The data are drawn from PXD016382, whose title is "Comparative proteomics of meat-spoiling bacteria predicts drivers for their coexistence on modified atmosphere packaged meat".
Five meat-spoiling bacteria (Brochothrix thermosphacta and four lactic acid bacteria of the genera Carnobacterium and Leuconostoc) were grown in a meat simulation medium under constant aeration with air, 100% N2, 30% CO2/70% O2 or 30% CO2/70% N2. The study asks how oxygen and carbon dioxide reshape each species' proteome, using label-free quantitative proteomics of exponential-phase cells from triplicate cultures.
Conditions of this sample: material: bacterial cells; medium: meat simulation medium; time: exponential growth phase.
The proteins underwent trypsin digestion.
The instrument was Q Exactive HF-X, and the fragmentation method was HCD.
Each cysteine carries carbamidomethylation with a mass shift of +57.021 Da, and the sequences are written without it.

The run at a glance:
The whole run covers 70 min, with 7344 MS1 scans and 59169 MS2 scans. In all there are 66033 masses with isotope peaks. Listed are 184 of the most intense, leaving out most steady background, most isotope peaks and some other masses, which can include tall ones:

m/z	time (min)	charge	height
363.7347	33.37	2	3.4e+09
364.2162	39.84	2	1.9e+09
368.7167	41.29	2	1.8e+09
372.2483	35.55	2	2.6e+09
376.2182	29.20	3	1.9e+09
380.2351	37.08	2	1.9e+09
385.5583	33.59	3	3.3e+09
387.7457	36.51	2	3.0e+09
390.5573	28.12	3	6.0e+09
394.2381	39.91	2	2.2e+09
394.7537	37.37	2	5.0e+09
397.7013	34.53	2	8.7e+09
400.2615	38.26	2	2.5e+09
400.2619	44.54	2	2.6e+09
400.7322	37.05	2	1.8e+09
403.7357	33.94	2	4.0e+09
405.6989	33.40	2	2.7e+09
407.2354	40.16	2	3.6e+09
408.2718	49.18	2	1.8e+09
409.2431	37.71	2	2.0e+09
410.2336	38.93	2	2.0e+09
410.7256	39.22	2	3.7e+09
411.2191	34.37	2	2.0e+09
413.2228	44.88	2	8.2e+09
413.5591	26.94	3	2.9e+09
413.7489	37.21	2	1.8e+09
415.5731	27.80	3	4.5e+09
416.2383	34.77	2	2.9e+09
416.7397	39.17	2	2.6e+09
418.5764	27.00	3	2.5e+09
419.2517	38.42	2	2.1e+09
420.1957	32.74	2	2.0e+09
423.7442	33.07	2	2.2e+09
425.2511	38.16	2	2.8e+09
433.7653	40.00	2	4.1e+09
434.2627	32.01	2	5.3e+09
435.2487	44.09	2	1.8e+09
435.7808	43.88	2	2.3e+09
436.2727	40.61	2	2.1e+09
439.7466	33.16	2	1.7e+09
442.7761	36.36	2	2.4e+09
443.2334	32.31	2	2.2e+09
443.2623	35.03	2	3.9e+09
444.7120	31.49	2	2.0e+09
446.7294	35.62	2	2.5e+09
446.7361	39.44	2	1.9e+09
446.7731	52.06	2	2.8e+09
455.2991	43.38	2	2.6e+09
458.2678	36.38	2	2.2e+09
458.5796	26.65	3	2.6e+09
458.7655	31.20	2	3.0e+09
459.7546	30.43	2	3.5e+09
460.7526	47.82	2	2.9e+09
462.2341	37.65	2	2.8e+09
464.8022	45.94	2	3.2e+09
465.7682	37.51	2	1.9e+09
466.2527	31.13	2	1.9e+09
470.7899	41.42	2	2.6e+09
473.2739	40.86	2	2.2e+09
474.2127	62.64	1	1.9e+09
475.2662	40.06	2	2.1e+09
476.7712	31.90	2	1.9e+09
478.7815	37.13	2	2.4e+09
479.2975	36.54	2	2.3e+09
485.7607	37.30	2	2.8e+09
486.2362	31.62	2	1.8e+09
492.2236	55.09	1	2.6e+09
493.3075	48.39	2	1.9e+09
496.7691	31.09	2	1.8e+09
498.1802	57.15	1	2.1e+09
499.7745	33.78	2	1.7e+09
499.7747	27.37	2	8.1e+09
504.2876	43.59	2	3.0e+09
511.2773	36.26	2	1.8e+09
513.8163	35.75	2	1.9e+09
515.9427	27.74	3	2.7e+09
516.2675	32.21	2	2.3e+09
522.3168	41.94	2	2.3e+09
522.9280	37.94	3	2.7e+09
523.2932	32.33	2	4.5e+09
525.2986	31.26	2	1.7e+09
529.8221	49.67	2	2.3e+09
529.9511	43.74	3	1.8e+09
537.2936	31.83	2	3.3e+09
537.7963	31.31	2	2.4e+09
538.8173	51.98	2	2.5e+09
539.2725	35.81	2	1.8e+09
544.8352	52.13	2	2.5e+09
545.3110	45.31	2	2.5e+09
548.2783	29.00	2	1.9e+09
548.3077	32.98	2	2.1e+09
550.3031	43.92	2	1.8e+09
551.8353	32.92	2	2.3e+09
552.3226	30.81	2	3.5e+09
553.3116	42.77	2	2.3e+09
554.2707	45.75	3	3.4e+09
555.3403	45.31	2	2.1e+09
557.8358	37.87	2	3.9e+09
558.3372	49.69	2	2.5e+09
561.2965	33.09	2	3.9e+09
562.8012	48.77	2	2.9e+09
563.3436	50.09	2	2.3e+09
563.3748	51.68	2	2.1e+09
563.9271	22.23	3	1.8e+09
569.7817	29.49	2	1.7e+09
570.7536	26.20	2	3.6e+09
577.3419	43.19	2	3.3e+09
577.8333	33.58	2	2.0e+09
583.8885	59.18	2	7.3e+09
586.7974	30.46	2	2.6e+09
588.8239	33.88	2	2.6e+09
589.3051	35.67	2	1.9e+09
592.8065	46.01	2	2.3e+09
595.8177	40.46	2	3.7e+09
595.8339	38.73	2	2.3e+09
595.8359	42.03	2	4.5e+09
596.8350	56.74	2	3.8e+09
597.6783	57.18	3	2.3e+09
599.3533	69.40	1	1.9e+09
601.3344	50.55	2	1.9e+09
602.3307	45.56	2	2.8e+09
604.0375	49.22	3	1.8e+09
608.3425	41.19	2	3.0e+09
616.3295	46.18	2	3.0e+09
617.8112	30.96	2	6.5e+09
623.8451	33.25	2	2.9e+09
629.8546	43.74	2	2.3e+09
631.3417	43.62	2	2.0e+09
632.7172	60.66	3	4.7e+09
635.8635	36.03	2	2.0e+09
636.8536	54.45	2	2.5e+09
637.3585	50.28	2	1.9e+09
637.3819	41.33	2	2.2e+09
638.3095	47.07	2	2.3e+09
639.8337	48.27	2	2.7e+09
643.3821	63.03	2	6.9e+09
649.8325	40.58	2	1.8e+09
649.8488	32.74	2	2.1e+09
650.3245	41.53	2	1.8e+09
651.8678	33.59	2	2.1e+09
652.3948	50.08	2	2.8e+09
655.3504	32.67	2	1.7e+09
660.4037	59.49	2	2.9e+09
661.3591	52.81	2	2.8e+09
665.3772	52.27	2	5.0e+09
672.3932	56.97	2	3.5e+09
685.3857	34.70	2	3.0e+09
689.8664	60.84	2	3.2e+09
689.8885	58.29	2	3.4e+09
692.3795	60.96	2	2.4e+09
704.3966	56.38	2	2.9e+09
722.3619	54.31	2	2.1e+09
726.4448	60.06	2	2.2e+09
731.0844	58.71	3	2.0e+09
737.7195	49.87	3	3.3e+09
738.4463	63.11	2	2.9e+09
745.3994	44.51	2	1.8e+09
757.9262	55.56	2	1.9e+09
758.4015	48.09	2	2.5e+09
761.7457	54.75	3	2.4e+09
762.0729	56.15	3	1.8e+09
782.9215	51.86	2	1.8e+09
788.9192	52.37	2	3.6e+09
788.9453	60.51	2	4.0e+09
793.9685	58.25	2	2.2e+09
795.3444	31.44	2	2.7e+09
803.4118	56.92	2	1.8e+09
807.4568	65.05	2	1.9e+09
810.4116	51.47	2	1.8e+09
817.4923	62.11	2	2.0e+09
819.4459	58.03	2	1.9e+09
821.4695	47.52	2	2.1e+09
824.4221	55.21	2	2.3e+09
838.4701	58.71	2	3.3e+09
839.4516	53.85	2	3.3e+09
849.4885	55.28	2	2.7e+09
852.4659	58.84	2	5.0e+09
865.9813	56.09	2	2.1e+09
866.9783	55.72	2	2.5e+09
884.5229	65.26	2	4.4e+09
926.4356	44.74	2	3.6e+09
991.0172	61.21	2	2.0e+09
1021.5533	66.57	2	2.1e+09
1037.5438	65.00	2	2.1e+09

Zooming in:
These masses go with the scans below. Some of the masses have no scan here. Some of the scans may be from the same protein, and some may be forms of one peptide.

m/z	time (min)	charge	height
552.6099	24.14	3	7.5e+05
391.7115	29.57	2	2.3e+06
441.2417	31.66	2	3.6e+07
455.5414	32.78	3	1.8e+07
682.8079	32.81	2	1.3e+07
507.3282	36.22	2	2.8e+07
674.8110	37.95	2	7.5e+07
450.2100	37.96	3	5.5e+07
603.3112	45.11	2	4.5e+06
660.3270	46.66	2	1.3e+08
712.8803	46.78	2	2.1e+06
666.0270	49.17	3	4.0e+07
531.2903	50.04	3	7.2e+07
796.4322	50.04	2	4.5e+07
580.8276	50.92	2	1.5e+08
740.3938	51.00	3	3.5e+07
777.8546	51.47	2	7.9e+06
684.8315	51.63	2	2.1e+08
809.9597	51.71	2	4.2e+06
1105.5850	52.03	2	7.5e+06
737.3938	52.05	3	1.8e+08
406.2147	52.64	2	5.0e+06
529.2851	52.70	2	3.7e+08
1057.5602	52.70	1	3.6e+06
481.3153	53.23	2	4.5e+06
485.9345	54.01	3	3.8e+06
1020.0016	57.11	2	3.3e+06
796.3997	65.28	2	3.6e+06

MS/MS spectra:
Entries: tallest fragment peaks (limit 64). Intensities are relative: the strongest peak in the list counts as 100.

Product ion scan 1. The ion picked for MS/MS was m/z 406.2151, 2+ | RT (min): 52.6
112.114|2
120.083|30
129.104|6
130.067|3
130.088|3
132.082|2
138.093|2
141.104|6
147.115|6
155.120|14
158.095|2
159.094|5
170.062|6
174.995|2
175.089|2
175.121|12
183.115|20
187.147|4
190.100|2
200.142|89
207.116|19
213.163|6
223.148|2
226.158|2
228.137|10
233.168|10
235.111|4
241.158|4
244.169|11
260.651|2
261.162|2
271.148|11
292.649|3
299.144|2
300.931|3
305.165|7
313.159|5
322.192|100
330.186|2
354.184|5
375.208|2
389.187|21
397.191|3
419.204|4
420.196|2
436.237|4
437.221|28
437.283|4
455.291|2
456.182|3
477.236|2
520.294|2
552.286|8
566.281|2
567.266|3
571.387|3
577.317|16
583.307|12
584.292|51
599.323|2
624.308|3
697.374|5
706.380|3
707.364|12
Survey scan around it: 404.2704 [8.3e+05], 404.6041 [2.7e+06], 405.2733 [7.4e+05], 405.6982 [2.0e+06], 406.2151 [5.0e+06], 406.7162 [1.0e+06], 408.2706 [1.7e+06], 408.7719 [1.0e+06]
Fragment ions:
mz,ion
120.08,imm. F
158.10,y1-NH3
175.12,y1
207.12,a2
235.11,b2
260.65,y4++
305.17,y2-NH3
322.19,y2
354.18,y6-NH3++
389.19,b4
520.29,y4
577.32,y5
706.38,y6-H2O
707.36,y6-NH3
Hits:
  SFGPTFR (95%)

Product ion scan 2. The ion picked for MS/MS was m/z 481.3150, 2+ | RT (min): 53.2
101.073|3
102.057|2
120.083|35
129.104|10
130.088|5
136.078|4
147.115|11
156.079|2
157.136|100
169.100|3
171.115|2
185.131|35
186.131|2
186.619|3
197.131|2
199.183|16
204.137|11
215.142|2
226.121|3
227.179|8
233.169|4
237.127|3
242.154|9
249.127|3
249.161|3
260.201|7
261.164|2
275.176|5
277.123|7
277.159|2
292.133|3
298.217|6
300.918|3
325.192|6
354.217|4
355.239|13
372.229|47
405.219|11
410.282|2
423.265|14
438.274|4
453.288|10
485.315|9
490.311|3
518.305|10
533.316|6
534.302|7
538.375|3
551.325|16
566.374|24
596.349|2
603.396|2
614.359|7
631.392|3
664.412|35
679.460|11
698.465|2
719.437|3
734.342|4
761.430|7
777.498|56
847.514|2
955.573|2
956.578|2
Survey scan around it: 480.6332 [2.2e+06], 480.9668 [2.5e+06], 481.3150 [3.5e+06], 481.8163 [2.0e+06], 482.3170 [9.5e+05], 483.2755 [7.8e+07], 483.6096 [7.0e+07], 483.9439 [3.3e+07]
Fragment ions:
mz,ion
129.10,y1-H2O
130.09,y1-NH3
136.08,imm. Y
147.12,y1
157.14,a2
171.12,internal LG
185.13,b2
199.18,internal IL-CO
227.18,internal IL
242.15,internal GLA
298.22,b3
355.24,internal AILG
405.22,internal GLAY
534.30,y5-NH3
551.33,y5
664.41,y6
777.50,y7
Hits:
  IAILGLAYK (90%)

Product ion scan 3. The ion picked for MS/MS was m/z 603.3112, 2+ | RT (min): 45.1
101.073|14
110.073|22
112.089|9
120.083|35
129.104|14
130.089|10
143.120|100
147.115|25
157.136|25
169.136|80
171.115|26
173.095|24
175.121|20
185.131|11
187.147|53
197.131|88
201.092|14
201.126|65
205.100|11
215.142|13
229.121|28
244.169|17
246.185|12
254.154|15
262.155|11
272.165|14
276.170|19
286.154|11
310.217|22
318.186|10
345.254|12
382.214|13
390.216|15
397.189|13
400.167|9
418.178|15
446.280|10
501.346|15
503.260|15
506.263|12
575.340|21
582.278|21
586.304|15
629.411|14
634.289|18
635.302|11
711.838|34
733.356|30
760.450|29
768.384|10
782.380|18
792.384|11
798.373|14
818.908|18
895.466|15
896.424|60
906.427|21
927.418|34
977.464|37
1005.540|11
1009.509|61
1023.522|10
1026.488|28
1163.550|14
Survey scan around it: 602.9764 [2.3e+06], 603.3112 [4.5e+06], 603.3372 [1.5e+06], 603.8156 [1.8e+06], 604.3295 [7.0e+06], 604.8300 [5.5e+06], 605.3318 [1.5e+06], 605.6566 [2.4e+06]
Fragment ions:
mz,ion
101.07,imm. Q
120.08,imm. F
129.10,y1-H2O
130.09,y1-NH3
147.12,y1
246.19,y2
345.25,y3
501.35,y5
629.41,y6
760.45,y7
Hits:
  D(-h2o)GSGFMQGVVVK (20%)
  DGS(-h2o)GFMQGVVVK (15%)

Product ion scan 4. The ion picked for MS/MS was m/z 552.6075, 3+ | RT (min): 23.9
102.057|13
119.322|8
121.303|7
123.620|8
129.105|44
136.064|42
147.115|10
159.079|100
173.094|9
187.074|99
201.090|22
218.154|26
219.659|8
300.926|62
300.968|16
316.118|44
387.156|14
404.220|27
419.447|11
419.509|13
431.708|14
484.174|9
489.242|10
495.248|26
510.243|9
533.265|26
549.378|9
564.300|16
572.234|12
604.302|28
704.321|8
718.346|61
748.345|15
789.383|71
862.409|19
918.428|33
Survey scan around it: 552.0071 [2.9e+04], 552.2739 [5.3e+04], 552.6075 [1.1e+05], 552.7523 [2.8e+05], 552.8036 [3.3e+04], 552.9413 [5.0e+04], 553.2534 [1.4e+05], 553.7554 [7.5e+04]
Fragment ions: none
Hits: unknown

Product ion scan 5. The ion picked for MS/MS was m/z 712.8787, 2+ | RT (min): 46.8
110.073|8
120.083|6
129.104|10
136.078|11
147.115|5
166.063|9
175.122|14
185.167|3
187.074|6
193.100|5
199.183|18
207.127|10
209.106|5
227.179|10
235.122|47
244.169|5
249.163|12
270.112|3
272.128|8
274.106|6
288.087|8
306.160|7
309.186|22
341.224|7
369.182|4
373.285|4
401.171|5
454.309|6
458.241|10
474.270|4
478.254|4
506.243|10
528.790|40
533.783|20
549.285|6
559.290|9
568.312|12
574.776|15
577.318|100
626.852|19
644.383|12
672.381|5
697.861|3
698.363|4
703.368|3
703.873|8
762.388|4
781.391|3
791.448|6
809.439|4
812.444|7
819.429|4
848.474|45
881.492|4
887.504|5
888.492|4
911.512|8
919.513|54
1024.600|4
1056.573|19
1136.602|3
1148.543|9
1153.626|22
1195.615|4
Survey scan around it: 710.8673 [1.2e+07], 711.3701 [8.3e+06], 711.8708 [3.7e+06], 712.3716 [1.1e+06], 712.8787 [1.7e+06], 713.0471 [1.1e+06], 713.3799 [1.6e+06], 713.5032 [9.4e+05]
Fragment ions:
mz,ion
110.07,imm. H
120.08,imm. F
175.12,y1
207.13,internal PH-CO
209.11,internal HA
235.12,internal PH
272.13,b3
306.16,internal PHA
341.22,internal GLGL
369.18,b4
474.27,y4
506.24,b5
528.79,y10++
568.31,y11-H2O++
577.32,y11++
626.85,y12++
644.38,y6
703.87,precursor-H2O++
791.45,y7
848.47,y8
919.51,y9
1056.57,y10
1136.60,y11-NH3
1153.63,y11
Hits:
  GDVPHAGFGLGLER (99%)

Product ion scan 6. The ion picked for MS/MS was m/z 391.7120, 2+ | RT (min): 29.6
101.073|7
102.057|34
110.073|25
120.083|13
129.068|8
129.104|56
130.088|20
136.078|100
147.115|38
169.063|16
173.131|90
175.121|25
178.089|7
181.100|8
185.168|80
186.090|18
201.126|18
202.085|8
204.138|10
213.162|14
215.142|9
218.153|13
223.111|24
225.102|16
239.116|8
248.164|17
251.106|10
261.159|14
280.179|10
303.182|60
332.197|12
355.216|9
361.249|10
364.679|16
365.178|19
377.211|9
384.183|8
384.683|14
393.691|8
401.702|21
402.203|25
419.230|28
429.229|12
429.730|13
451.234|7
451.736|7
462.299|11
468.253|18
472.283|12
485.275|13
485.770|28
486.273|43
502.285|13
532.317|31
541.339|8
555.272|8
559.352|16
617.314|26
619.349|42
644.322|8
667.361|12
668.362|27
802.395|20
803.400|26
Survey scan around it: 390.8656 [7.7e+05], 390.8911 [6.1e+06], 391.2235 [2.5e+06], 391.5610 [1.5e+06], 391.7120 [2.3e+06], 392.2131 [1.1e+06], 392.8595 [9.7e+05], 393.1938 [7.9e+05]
Fragment ions:
mz,ion
129.10,y1-H2O
130.09,y1-NH3
136.08,imm. Y
147.12,y1
186.09,internal AGG
204.14,y2
223.11,a2
251.11,b2
261.16,y3
332.20,y4
402.20,y5-NH3
419.23,y5
532.32,y6
619.35,y7
Hits:
  YSLSAGGK (99%)

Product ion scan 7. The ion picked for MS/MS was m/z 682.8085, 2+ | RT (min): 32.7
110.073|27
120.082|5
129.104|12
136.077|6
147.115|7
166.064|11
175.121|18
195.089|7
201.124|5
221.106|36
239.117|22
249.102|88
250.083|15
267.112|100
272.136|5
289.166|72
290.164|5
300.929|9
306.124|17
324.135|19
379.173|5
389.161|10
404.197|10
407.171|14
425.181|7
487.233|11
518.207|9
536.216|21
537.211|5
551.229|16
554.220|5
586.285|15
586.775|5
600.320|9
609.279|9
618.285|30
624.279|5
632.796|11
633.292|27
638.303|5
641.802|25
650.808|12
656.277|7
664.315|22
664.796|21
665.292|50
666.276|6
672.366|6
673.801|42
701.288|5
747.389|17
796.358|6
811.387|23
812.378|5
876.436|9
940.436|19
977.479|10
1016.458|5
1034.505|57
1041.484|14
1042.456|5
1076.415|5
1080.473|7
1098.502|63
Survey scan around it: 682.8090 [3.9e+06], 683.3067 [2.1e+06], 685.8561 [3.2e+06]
Fragment ions:
mz,ion
110.07,imm. H
120.08,imm. F
175.12,y1
195.09,internal HG
239.12,a2
249.10,b2-H2O
267.11,b2
272.14,y2-NH3
289.17,y2
306.12,b3-H2O
324.14,b3
404.20,y3
407.17,b4-H2O
425.18,b4
487.23,y4-CH4SO
536.22,b5-H2O
551.23,y4
554.22,b5
586.29,y10-CH4SO++
600.32,y5-CH4SO
609.28,y10-H2O++
618.29,y10++
650.81,precursor-CH4SO++
664.32,y5
673.80,precursor-H2O++
701.29,b6
747.39,y6-CH4SO
796.36,b7-H2O
811.39,y6
876.44,y7-CH4SO
940.44,y7
977.48,y8-CH4SO
1034.51,y9-CH4SO
1041.48,y8
1080.47,y9-H2O
1098.50,y9
Hits:
  EHGTEFLM(ox)DNR (99%)

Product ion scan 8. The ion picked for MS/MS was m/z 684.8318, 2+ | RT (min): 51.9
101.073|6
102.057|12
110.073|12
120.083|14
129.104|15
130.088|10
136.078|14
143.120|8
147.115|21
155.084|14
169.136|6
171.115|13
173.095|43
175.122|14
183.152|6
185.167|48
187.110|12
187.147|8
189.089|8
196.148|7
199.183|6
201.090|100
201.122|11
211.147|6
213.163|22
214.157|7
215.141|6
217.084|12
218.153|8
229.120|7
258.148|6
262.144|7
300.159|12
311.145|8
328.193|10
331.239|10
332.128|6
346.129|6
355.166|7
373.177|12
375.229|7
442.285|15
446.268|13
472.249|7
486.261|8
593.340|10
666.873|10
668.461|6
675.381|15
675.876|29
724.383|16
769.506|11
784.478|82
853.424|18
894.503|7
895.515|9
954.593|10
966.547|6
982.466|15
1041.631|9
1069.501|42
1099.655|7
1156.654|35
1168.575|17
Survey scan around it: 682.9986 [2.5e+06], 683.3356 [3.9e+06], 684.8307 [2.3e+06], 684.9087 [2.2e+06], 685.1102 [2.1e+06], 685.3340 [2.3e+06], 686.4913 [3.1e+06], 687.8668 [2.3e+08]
Fragment ions:
mz,ion
102.06,imm. E
120.08,imm. F
129.10,y1-H2O
130.09,y1-NH3
147.12,y1
173.10,a2
201.09,b2
218.15,y2
300.16,b3
331.24,y3
346.13,internal SEE
446.27,y4
593.34,y5
724.38,y6
853.42,y7
982.47,y8
1069.50,y9
1168.58,y10
Hits:
  AEVSEEMFDLAK (99%)
Probably co-isolated: LVDSGLPIQLSAR/2 at m/z 684.91, with y1 175.12, b2 213.16, b3 328.19, b5 472.25, y7 784.48, y9 954.59, y11 1156.65

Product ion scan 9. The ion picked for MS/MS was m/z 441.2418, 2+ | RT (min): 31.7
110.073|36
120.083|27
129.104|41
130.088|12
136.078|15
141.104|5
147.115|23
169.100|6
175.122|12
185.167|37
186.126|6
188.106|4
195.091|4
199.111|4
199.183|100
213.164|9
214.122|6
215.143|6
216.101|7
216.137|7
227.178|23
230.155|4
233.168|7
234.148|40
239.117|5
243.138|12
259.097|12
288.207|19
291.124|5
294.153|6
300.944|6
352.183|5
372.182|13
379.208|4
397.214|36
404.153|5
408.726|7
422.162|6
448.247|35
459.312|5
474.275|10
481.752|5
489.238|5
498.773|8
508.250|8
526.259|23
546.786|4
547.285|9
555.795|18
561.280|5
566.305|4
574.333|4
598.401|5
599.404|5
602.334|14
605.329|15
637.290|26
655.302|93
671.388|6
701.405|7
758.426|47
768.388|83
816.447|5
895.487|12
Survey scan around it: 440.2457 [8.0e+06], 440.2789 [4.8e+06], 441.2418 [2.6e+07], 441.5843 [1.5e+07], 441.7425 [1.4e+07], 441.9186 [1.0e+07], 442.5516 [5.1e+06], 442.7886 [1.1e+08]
Fragment ions:
mz,ion
129.10,y1-H2O
130.09,y1-NH3
136.08,imm. Y
147.12,y1
199.18,a2
215.14,internal LE-CO
216.14,y2-H2O
227.18,b2
234.15,y2
243.14,internal LE
259.10,internal EE
372.18,internal LEE
397.21,y3
404.15,internal EEY-H2O
422.16,internal EEY
508.25,y4-H2O
526.26,y4
637.29,y5-H2O
655.30,y5
768.39,y6
Hits:
  ILEEYSK (99%)
Probably co-isolated: IVNTHGVQGELR/3 at m/z 441.59, with y1 175.12, b2 213.16, y2 288.21, y4 474.28, y5 602.33, y6 701.41, y7 758.43, y8 895.49

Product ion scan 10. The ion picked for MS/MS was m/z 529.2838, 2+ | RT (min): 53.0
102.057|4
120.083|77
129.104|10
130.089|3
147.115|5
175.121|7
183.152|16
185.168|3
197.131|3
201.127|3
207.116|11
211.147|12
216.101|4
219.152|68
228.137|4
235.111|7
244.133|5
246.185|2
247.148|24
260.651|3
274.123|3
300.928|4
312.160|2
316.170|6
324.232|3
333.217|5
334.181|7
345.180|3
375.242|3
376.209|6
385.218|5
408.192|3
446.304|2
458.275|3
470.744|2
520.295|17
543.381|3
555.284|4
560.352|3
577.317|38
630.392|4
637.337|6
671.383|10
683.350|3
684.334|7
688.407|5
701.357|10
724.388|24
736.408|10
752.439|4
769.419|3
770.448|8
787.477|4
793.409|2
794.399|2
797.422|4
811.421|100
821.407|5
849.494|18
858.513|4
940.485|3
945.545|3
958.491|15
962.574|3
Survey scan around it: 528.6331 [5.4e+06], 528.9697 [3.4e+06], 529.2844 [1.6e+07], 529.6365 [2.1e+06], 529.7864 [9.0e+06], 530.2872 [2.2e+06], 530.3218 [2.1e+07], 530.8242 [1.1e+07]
Relative to scan 1, this peptide measures about 246.14 Da heavier. Shared peaks include scan 1's y1, y4, y4++ and y5.
Fragment ions:
mz,ion
120.08,imm. F
175.12,y1
207.12,internal FS-CO
219.15,a2
235.11,internal FS
247.15,b2
260.65,y4++
316.17,b3-H2O
334.18,b3
470.74,y8-H2O++
520.30,y4
577.32,y5
724.39,y6
793.41,y7-H2O
794.40,y7-NH3
811.42,y7
940.49,y8-H2O
958.49,y8
Hits:
  VFSFGPTFR (99%)

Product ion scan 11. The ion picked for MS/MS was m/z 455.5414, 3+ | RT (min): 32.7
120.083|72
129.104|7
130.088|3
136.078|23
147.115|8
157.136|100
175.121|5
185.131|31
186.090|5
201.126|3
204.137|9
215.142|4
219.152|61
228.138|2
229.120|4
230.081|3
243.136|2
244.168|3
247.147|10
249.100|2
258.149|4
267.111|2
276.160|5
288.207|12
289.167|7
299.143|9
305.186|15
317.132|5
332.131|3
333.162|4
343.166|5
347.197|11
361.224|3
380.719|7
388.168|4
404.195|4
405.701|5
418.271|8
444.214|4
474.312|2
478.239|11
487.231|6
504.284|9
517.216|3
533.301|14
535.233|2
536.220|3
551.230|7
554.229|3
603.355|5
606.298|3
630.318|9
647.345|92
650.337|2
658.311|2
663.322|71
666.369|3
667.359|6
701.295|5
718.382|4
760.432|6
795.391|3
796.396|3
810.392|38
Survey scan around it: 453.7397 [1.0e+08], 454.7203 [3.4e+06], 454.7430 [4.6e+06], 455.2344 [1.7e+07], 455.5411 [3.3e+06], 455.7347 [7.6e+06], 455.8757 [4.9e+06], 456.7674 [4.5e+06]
Same neutral mass as scan 7, in a different charge state and at about the same time. The peaks in common include scan 7's b2, b5, b6, y1, y2, y3 and y4.
Fragment ions:
mz,ion
120.08,imm. F
175.12,y1
249.10,b2-H2O
267.11,b2
289.17,y2
404.20,y3
487.23,y4-CH4SO
536.22,b5-H2O
551.23,y4
554.23,b5
701.30,b6
Hits:
  EHGTEFLM(ox)DNR (90%)
Probably co-isolated: VFGQMAEK/2 at m/z 455.24, with y1 147.12, b2 247.15, y2 276.16, y3 347.20, y4 478.24, y5 606.30, y6 663.32, y7 810.39

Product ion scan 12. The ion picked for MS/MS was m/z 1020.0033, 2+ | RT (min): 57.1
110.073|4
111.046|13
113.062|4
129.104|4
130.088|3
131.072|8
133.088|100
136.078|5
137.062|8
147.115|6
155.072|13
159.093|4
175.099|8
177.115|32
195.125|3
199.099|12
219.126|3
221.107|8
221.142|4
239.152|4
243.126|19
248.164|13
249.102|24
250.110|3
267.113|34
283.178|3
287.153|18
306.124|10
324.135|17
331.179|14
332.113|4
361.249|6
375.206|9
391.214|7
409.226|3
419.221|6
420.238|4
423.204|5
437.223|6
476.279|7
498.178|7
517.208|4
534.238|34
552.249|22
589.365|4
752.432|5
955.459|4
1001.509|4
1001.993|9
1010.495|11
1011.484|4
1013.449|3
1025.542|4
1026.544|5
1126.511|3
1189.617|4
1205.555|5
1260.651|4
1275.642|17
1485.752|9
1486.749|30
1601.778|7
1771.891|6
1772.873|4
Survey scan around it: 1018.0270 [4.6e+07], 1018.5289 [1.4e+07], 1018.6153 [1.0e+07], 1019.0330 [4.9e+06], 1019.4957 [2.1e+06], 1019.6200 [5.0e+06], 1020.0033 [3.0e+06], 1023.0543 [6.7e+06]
Fragment ions:
mz,ion
110.07,imm. H
129.10,y1-H2O
130.09,y1-NH3
136.08,imm. Y
147.12,y1
159.09,imm. W
248.16,y2
249.10,b2-H2O
267.11,b2
306.12,b3-H2O
324.14,b3
361.25,y3
409.23,a4
423.20,internal HGLD
437.22,b4
476.28,y4
534.24,b5-H2O
552.25,b5
589.37,y5
752.43,y6
1025.54,y8
1026.54,y8 13C
1485.75,y12
1486.75,y12 13C
Hits:
  EHGLDPEAYSWYLDITK isolated at M+2 (99%)

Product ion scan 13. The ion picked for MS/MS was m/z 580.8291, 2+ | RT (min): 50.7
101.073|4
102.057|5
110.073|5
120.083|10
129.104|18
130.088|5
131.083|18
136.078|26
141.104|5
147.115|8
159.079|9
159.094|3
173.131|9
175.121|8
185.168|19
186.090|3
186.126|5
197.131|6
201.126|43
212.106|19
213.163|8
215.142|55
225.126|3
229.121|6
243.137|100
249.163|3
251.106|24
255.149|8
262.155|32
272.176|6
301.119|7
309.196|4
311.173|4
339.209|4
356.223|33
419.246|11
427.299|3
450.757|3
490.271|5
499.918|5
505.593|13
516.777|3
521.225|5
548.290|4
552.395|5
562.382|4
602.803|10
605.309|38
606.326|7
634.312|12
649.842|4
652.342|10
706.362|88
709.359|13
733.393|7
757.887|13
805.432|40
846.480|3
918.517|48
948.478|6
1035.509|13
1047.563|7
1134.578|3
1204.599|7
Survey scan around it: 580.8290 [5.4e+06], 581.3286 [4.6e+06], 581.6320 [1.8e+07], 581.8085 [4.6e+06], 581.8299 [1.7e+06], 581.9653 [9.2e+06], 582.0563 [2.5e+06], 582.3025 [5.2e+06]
Fragment ions:
mz,ion
102.06,imm. E
120.08,imm. F
131.08,internal TG-CO
159.08,internal TG
173.13,internal VT-CO
175.12,y1
185.17,internal LV-CO
201.13,internal VT
213.16,internal LV
215.14,a2
225.13,b2-H2O
243.14,b2
255.15,y2-NH3
272.18,y2
356.22,b3
419.25,y3
450.76,y8-H2O++
548.29,y4
605.31,y5
706.36,y6
805.43,y7
918.52,y8
1047.56,y9
Hits:
  LELVTGEFPR (99%)
Probably co-isolated: DIPNVGDDALKDLDSR/3 at m/z 581.63, with b2 229.12, y2 262.16, y4 490.27, y6 733.39, y7 846.48, y11 1204.60

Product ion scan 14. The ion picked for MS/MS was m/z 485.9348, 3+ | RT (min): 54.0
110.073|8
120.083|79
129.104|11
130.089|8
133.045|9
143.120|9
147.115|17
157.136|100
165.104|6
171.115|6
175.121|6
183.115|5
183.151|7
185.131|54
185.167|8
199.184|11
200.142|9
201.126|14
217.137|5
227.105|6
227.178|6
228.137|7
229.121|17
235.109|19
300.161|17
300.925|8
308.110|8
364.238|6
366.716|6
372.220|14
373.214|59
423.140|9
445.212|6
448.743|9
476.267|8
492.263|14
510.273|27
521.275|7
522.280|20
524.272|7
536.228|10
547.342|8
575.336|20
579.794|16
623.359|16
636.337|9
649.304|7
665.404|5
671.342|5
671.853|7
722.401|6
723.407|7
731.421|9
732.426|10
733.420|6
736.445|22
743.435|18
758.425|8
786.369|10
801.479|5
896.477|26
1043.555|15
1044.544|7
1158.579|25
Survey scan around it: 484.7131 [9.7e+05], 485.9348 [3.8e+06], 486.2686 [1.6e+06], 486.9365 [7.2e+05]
Fragment ions:
mz,ion
110.07,imm. H
120.08,imm. F
129.10,y1-H2O
130.09,y1-NH3
133.05,imm. C(cam)
147.12,y1
157.14,a2
185.13,b2
199.18,internal LI-CO
201.13,internal ID-CO
227.11,internal PE
227.18,internal LI
229.12,internal ID
300.16,internal AID
308.11,internal FC
364.24,internal LIH
373.21,y3
423.14,internal DFC
448.74,y7++
492.26,y4-H2O
510.27,y4
522.28,y8++
524.27,internal CLIH
536.23,internal IDFC
579.79,y9++
623.36,y5
636.34,y10++
671.85,y11++
736.45,y6
896.48,y7
1043.56,y8
1158.58,y9
Hits:
  IAIDFCLIHPEK (99%)

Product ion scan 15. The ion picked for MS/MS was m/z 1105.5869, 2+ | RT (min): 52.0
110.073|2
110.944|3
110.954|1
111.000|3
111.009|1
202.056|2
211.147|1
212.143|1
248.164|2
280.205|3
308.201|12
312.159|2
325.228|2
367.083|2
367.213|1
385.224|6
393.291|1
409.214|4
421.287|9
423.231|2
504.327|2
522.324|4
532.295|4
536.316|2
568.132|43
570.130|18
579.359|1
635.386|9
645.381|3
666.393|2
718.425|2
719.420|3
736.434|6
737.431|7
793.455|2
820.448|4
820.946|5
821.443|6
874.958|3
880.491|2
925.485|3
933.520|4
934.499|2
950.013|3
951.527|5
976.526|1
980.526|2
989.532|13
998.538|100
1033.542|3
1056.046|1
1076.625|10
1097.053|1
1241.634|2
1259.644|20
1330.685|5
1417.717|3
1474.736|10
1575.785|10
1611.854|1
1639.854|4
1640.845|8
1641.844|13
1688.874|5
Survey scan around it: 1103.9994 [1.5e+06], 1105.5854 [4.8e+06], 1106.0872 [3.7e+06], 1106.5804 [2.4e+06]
Fragment ions:
mz,ion
110.07,imm. H
211.15,internal PI
248.16,y2
308.20,internal PPI
312.16,b3
367.21,y3-H2O
385.22,y3
409.21,b4
421.29,internal PPIL
423.23,internal DPPI
532.30,y4
579.36,internal PPILTG
635.39,b6
645.38,y5
718.43,b7-H2O
736.43,b7
793.46,b8
880.49,b9
933.52,b10-H2O
950.01,y18++
951.53,b10
976.53,y8
989.53,y19-H2O++
998.54,y19++
1033.54,y9
1056.05,y20++
1241.63,y11-H2O
1259.64,y11
1330.69,y12
1417.72,y13
1474.74,y14
1575.79,y15
1688.87,y16
Hits:
  VDPPILTGSAPEGTTELFHTK (99%)

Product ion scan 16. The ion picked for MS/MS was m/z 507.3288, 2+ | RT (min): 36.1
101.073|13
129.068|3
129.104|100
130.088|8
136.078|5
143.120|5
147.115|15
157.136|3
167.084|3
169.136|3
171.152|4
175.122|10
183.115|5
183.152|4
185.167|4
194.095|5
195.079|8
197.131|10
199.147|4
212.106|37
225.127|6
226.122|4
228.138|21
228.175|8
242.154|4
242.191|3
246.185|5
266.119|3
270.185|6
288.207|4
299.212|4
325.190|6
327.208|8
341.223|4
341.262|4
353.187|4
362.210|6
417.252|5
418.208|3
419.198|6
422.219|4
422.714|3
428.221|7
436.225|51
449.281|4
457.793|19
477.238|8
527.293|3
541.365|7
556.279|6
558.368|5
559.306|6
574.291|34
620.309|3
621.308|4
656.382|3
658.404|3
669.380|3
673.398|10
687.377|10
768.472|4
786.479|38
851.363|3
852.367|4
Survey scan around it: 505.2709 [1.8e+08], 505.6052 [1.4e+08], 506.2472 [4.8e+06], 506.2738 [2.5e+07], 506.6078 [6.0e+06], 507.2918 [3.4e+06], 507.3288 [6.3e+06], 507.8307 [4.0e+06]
Fragment ions:
mz,ion
101.07,imm. Q
129.10,y1-H2O
130.09,y1-NH3
147.12,y1
228.18,b2
246.19,y2
341.26,b3
449.28,y8-NH3++
457.79,y8++
558.37,y5
673.40,y6
768.47,b7
786.48,y7
Hits:
  VKLDQALVK (99%)

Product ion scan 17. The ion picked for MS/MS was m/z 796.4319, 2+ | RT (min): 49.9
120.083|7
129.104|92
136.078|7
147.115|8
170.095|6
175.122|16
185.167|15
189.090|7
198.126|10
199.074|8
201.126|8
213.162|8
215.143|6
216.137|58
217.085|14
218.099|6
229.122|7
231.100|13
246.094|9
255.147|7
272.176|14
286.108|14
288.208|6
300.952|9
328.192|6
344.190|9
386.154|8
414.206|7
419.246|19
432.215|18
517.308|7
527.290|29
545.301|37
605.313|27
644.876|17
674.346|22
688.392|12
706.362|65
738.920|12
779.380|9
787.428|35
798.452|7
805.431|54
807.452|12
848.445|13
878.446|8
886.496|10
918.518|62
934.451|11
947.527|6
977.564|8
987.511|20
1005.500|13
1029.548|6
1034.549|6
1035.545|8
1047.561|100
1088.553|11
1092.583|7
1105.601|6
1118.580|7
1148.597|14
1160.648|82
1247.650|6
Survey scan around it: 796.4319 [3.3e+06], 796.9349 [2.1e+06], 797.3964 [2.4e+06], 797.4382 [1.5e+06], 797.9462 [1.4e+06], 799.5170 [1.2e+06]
Against scan 13, the neutral mass is about 431.21 Da heavier. Recurring here: scan 13's y1, y2, y3, y5, y6, y7, y8 and y9. Shifted by that mass: that scan's b2 to 674.35 (b6 here), b3 to 787.43 (b7 here).
Fragment ions:
mz,ion
120.08,imm. F
175.12,y1
185.17,internal LV-CO
189.09,a2
198.13,internal SK-H2O
199.07,b2-H2O
201.13,internal VT
213.16,internal LV
216.14,internal SK
217.09,b2
255.15,y2-NH3
272.18,y2
286.11,b3-H2O
414.21,b4-H2O
419.25,y3
432.22,b4
517.31,a5
527.29,b5-H2O
545.30,b5
605.31,y5
644.88,y11++
674.35,b6
688.39,y12++
706.36,y6
738.92,y13++
787.43,b7
805.43,y7
886.50,b8
918.52,y8
1029.55,y9-H2O
1047.56,y9
1160.65,y10
Hits:
  DTSKLELVTGEFPR (99%)

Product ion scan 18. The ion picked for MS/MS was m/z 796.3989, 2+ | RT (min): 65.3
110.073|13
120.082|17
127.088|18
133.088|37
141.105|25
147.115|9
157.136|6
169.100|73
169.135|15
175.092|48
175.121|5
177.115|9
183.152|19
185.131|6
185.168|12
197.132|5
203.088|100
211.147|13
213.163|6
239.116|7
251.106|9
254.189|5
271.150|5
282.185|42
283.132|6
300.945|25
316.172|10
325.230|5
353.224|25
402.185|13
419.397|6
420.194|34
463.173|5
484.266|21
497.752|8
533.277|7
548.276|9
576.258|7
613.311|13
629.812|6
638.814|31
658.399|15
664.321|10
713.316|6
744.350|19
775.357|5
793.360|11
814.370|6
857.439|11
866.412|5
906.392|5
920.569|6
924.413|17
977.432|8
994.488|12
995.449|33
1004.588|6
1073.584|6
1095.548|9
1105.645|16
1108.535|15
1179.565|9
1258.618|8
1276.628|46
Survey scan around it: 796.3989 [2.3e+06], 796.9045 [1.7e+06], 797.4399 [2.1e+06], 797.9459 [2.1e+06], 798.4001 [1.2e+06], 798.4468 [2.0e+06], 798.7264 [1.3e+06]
Fragment ions:
mz,ion
110.07,imm. H
141.11,internal PA-CO
157.14,internal AI-CO
169.10,internal PA
175.09,a2
183.15,internal IP-CO
185.13,internal AI
203.09,b2
211.15,internal IP
239.12,internal HT
282.19,internal IPA
283.13,y2
316.17,b3
353.22,internal PAIA
402.19,y3-H2O
420.19,y3
463.17,internal AMEM
484.27,b5
533.28,y4
613.31,internal PAIAME
629.81,y11-H2O++
638.81,y11++
664.32,y5
775.36,y6-H2O
793.36,y6
906.39,y7-H2O
924.41,y7
977.43,y8-H2O
995.45,y8
1108.54,y9
1179.57,y10
1258.62,y11-H2O
1276.63,y11
Hits:
  AMIPAIAMEMIHTY (99%)

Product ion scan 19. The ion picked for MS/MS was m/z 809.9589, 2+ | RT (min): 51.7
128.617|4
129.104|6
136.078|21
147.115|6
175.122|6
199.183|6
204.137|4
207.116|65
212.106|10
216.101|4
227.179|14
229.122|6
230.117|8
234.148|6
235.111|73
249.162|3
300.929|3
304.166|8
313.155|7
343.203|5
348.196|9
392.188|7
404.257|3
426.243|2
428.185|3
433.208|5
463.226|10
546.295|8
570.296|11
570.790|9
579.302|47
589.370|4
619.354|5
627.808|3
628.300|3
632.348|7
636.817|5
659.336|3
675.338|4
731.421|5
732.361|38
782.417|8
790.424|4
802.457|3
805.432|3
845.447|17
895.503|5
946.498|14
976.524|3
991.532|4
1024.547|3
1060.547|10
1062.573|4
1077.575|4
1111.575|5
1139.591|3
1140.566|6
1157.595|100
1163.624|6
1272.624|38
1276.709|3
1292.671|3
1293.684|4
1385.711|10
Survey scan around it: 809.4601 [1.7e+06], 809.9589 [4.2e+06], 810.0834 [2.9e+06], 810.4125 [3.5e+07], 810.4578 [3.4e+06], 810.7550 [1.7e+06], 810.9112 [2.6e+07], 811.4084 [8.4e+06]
Fragment ions:
mz,ion
129.10,y1-H2O
147.12,y1
204.14,y2
212.11,b3-H2O
230.12,b3
343.20,b4
805.43,y8
991.53,y10
1062.57,y11
1163.62,y12
1276.71,y13
Hits:
  TGALLTASVCSGAIIGK (90%)
Probably co-isolated: AYIDPNTLGELEER/2 at m/z 810.41, with y1 175.12, b2 235.11, y2 304.17, b3 348.20, y3 433.21, b4 463.23, y4 546.30, y5 675.34, y6 732.36, y7 845.45, y8 946.50, y9 1060.55, y10 1157.60, y11 1272.62, y12 1385.71

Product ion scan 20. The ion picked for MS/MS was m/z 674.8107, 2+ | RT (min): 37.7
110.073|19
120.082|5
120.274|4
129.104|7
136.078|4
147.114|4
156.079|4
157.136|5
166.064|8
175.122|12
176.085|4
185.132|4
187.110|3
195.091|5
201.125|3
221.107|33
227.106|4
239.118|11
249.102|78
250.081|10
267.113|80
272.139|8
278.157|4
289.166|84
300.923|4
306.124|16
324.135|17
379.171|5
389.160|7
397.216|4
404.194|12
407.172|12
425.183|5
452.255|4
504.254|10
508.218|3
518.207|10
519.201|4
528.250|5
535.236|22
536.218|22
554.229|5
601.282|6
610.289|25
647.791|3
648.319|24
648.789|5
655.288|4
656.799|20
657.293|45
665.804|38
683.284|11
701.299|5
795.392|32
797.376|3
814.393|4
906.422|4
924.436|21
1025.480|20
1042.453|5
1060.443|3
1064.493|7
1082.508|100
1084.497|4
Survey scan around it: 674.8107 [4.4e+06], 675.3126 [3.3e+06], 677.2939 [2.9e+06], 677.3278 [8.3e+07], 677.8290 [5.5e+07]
Against scan 11, the neutral mass is about 16.00 Da lighter. Recurring here: scan 11's b2, b5, b6, y1, y2 and y3. Shifted by that mass: that scan's y4 to 535.24.
Fragment ions:
mz,ion
110.07,imm. H
120.08,imm. F
175.12,y1
195.09,internal HG
239.12,a2
249.10,b2-H2O
267.11,b2
272.14,y2-NH3
289.17,y2
306.12,b3-H2O
324.14,b3
404.19,y3
407.17,b4-H2O
425.18,b4
518.21,y4-NH3
535.24,y4
536.22,b5-H2O
554.23,b5
601.28,y10-H2O++
610.29,y10++
648.32,y5
665.80,precursor-H2O++
683.28,b6-H2O
701.30,b6
795.39,y6
906.42,y7-H2O
924.44,y7
1025.48,y8
1042.45,b9-H2O
1064.49,y9-H2O
1082.51,y9
Hits:
  EHGTEFLMDNR (99%)

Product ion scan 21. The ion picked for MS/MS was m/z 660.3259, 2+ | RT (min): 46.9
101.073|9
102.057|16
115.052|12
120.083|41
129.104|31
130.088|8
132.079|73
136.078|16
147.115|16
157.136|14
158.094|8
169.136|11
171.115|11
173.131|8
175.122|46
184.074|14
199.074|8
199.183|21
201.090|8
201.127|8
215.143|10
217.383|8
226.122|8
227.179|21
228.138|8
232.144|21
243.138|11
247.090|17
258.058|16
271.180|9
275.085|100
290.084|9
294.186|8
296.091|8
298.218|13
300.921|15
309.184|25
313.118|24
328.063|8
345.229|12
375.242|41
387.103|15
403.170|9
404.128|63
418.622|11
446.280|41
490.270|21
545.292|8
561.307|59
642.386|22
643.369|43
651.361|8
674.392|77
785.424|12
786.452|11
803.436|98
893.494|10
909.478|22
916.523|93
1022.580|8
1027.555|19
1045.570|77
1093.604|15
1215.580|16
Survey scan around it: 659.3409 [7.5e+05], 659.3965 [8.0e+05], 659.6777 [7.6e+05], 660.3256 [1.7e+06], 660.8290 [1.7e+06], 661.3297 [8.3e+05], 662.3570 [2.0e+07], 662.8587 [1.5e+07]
Fragment ions:
mz,ion
102.06,imm. E
158.09,y1-NH3
171.12,internal LG
175.12,y1
215.14,internal TL
232.14,y2
243.14,internal EL
247.09,a2
258.06,b2-NH3
275.09,b2
290.08,internal CE
345.23,y3
387.10,b3-NH3
403.17,internal CEL
404.13,b3
446.28,y4
561.31,y5
674.39,y6
785.42,y7-H2O
803.44,y7
916.52,y8
1027.56,y9-H2O
1045.57,y9
Hits:
  NCELELDTLGR (99%)

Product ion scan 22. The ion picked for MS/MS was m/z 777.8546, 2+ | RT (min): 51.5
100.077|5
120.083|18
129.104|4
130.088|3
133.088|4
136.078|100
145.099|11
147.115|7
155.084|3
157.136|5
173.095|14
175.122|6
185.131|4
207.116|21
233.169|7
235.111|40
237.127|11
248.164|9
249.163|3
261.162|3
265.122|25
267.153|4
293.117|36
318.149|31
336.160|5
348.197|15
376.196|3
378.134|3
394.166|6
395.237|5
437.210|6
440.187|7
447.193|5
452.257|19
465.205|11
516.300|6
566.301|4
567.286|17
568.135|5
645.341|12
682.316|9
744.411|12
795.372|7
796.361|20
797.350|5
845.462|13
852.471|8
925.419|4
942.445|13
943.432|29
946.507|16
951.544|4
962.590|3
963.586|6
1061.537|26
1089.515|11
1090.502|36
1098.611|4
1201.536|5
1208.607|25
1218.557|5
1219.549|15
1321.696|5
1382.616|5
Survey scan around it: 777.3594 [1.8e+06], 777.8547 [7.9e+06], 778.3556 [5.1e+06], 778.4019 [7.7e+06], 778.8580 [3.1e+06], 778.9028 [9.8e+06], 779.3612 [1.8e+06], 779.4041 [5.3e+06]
Fragment ions:
mz,ion
120.08,imm. F
129.10,y1-H2O
130.09,y1-NH3
136.08,imm. Y
145.10,a2
147.12,y1
155.08,b2-H2O
173.10,b2
237.13,internal TY-CO
248.16,y2
265.12,internal TY
293.12,internal YE
318.15,b3-H2O
336.16,b3
394.17,internal TYE
395.24,y3
437.21,a4
440.19,internal YEF
447.19,b4-H2O
452.26,y4
465.21,b4
567.29,y5
682.32,y6
796.36,y7
925.42,y8-H2O
943.43,y8
1090.50,y9
1201.54,y10-H2O
1219.55,y10
1382.62,y11
Hits:
  ATYEFFNDN(deam)GFTK (98%)

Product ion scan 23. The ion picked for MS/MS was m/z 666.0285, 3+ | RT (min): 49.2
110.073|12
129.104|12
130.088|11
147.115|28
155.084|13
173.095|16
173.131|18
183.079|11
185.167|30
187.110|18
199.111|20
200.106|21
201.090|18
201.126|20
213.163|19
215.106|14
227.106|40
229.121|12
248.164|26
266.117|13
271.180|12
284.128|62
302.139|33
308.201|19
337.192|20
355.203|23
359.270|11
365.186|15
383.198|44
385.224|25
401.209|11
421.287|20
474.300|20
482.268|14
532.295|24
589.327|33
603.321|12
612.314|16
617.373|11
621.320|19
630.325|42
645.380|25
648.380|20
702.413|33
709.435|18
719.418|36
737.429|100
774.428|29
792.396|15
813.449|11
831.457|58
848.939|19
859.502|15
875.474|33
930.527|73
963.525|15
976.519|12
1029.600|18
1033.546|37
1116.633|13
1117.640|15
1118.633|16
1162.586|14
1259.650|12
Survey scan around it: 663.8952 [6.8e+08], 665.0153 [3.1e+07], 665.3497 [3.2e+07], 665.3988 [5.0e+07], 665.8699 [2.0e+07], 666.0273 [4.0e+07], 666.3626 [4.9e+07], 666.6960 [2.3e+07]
Against scan 15, this peptide measures about 214.10 Da lighter. The peaks in common include that scan's y2, y3, y4, y5, y8, y9 and y11. Shifted by that mass: scan 15's b6 to 421.29 (b4 here), b10 to 737.43 (b8 here).
Fragment ions:
mz,ion
110.07,imm. H
129.10,y1-H2O
130.09,y1-NH3
147.12,y1
248.16,y2
266.12,internal PEG-H2O
284.13,internal PEG
308.20,b3
385.22,y3
421.29,b4
532.30,y4
621.32,y11-H2O++
630.33,y11++
645.38,y5
648.38,b7-H2O
709.44,a8
719.42,b8-H2O
737.43,b8
774.43,y6
875.47,y7
963.53,b10
976.52,y8
1033.55,y9
1162.59,y10
1259.65,y11
Hits:
  PPILTGSAPEGTTELFHTK (99%)

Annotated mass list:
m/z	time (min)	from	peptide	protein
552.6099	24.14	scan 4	unknown	-
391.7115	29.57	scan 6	YSLSAGGK	Farnesyl diphosphate synthase (A0A1D2JWQ9)
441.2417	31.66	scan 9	ILEEYSK	Farnesyl diphosphate synthase (A0A1D2JWQ9)
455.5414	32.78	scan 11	EHGTEFLM(ox)DNR	asnC
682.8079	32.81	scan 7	EHGTEFLM(ox)DNR	asnC
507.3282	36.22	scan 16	VKLDQALVK	Farnesyl diphosphate synthase (A0A1D2JWQ9)
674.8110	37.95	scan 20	EHGTEFLMDNR	asnC
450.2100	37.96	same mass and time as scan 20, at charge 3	EHGTEFLMDNR	asnC
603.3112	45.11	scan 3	D(-h2o)GSGFMQGVVVK (only a guess)	asnC, if the peptide is right
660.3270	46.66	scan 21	NCELELDTLGR	asnC
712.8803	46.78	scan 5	GDVPHAGFGLGLER	asnC
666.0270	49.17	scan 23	PPILTGSAPEGTTELFHTK	asnC
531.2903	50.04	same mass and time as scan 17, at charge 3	DTSKLELVTGEFPR	asnC
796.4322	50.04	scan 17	DTSKLELVTGEFPR	asnC
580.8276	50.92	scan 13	LELVTGEFPR	asnC
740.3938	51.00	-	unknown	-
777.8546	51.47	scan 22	ATYEFFNDN(deam)GFTK	asnC
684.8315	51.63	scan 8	AEVSEEMFDLAK	asnC
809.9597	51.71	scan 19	TGALLTASVCSGAIIGK	Farnesyl diphosphate synthase (A0A1D2JWQ9)
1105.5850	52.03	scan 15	VDPPILTGSAPEGTTELFHTK	asnC
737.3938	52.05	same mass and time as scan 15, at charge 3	VDPPILTGSAPEGTTELFHTK	asnC
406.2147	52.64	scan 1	SFGPTFR	asnC
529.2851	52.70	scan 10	VFSFGPTFR	asnC
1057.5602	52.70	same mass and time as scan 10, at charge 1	VFSFGPTFR	asnC
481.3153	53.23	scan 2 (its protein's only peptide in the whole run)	IAILGLAYK	Nucleotide sugar dehydrogenase (A0AAW9K299) (rests on one peptide)
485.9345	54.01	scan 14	IAIDFCLIHPEK	AB hydrolase-1 domain-containing protein (A0A2X0QE43)
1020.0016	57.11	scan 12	EHGLDPEAYSWYLDITK isolated at M+2	asnC
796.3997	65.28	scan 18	AMIPAIAMEMIHTY	Farnesyl diphosphate synthase (A0A1D2JWQ9)

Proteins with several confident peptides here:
- Scans 1, 5, 7, 8, 10, 11, 12, 13, 15, 17, 20, 21, 22 and 23: 12 peptides of Asparagine--tRNA ligase (asnC, A0A1D2K913). These scans cover residues 50-61, 107-117, 139-172, 198-206, 252-276, 373-389 and 391-404 of its 430 residues. Scan 3 may belong here too.
- Scans 6, 9, 16, 18 and 19: 5 peptides of Farnesyl diphosphate synthase (CNY62_09560, A0A1D2JWQ9). These scans cover residues 12-20, 38-45, 66-79, 180-196 and 204-210 of its 293 residues.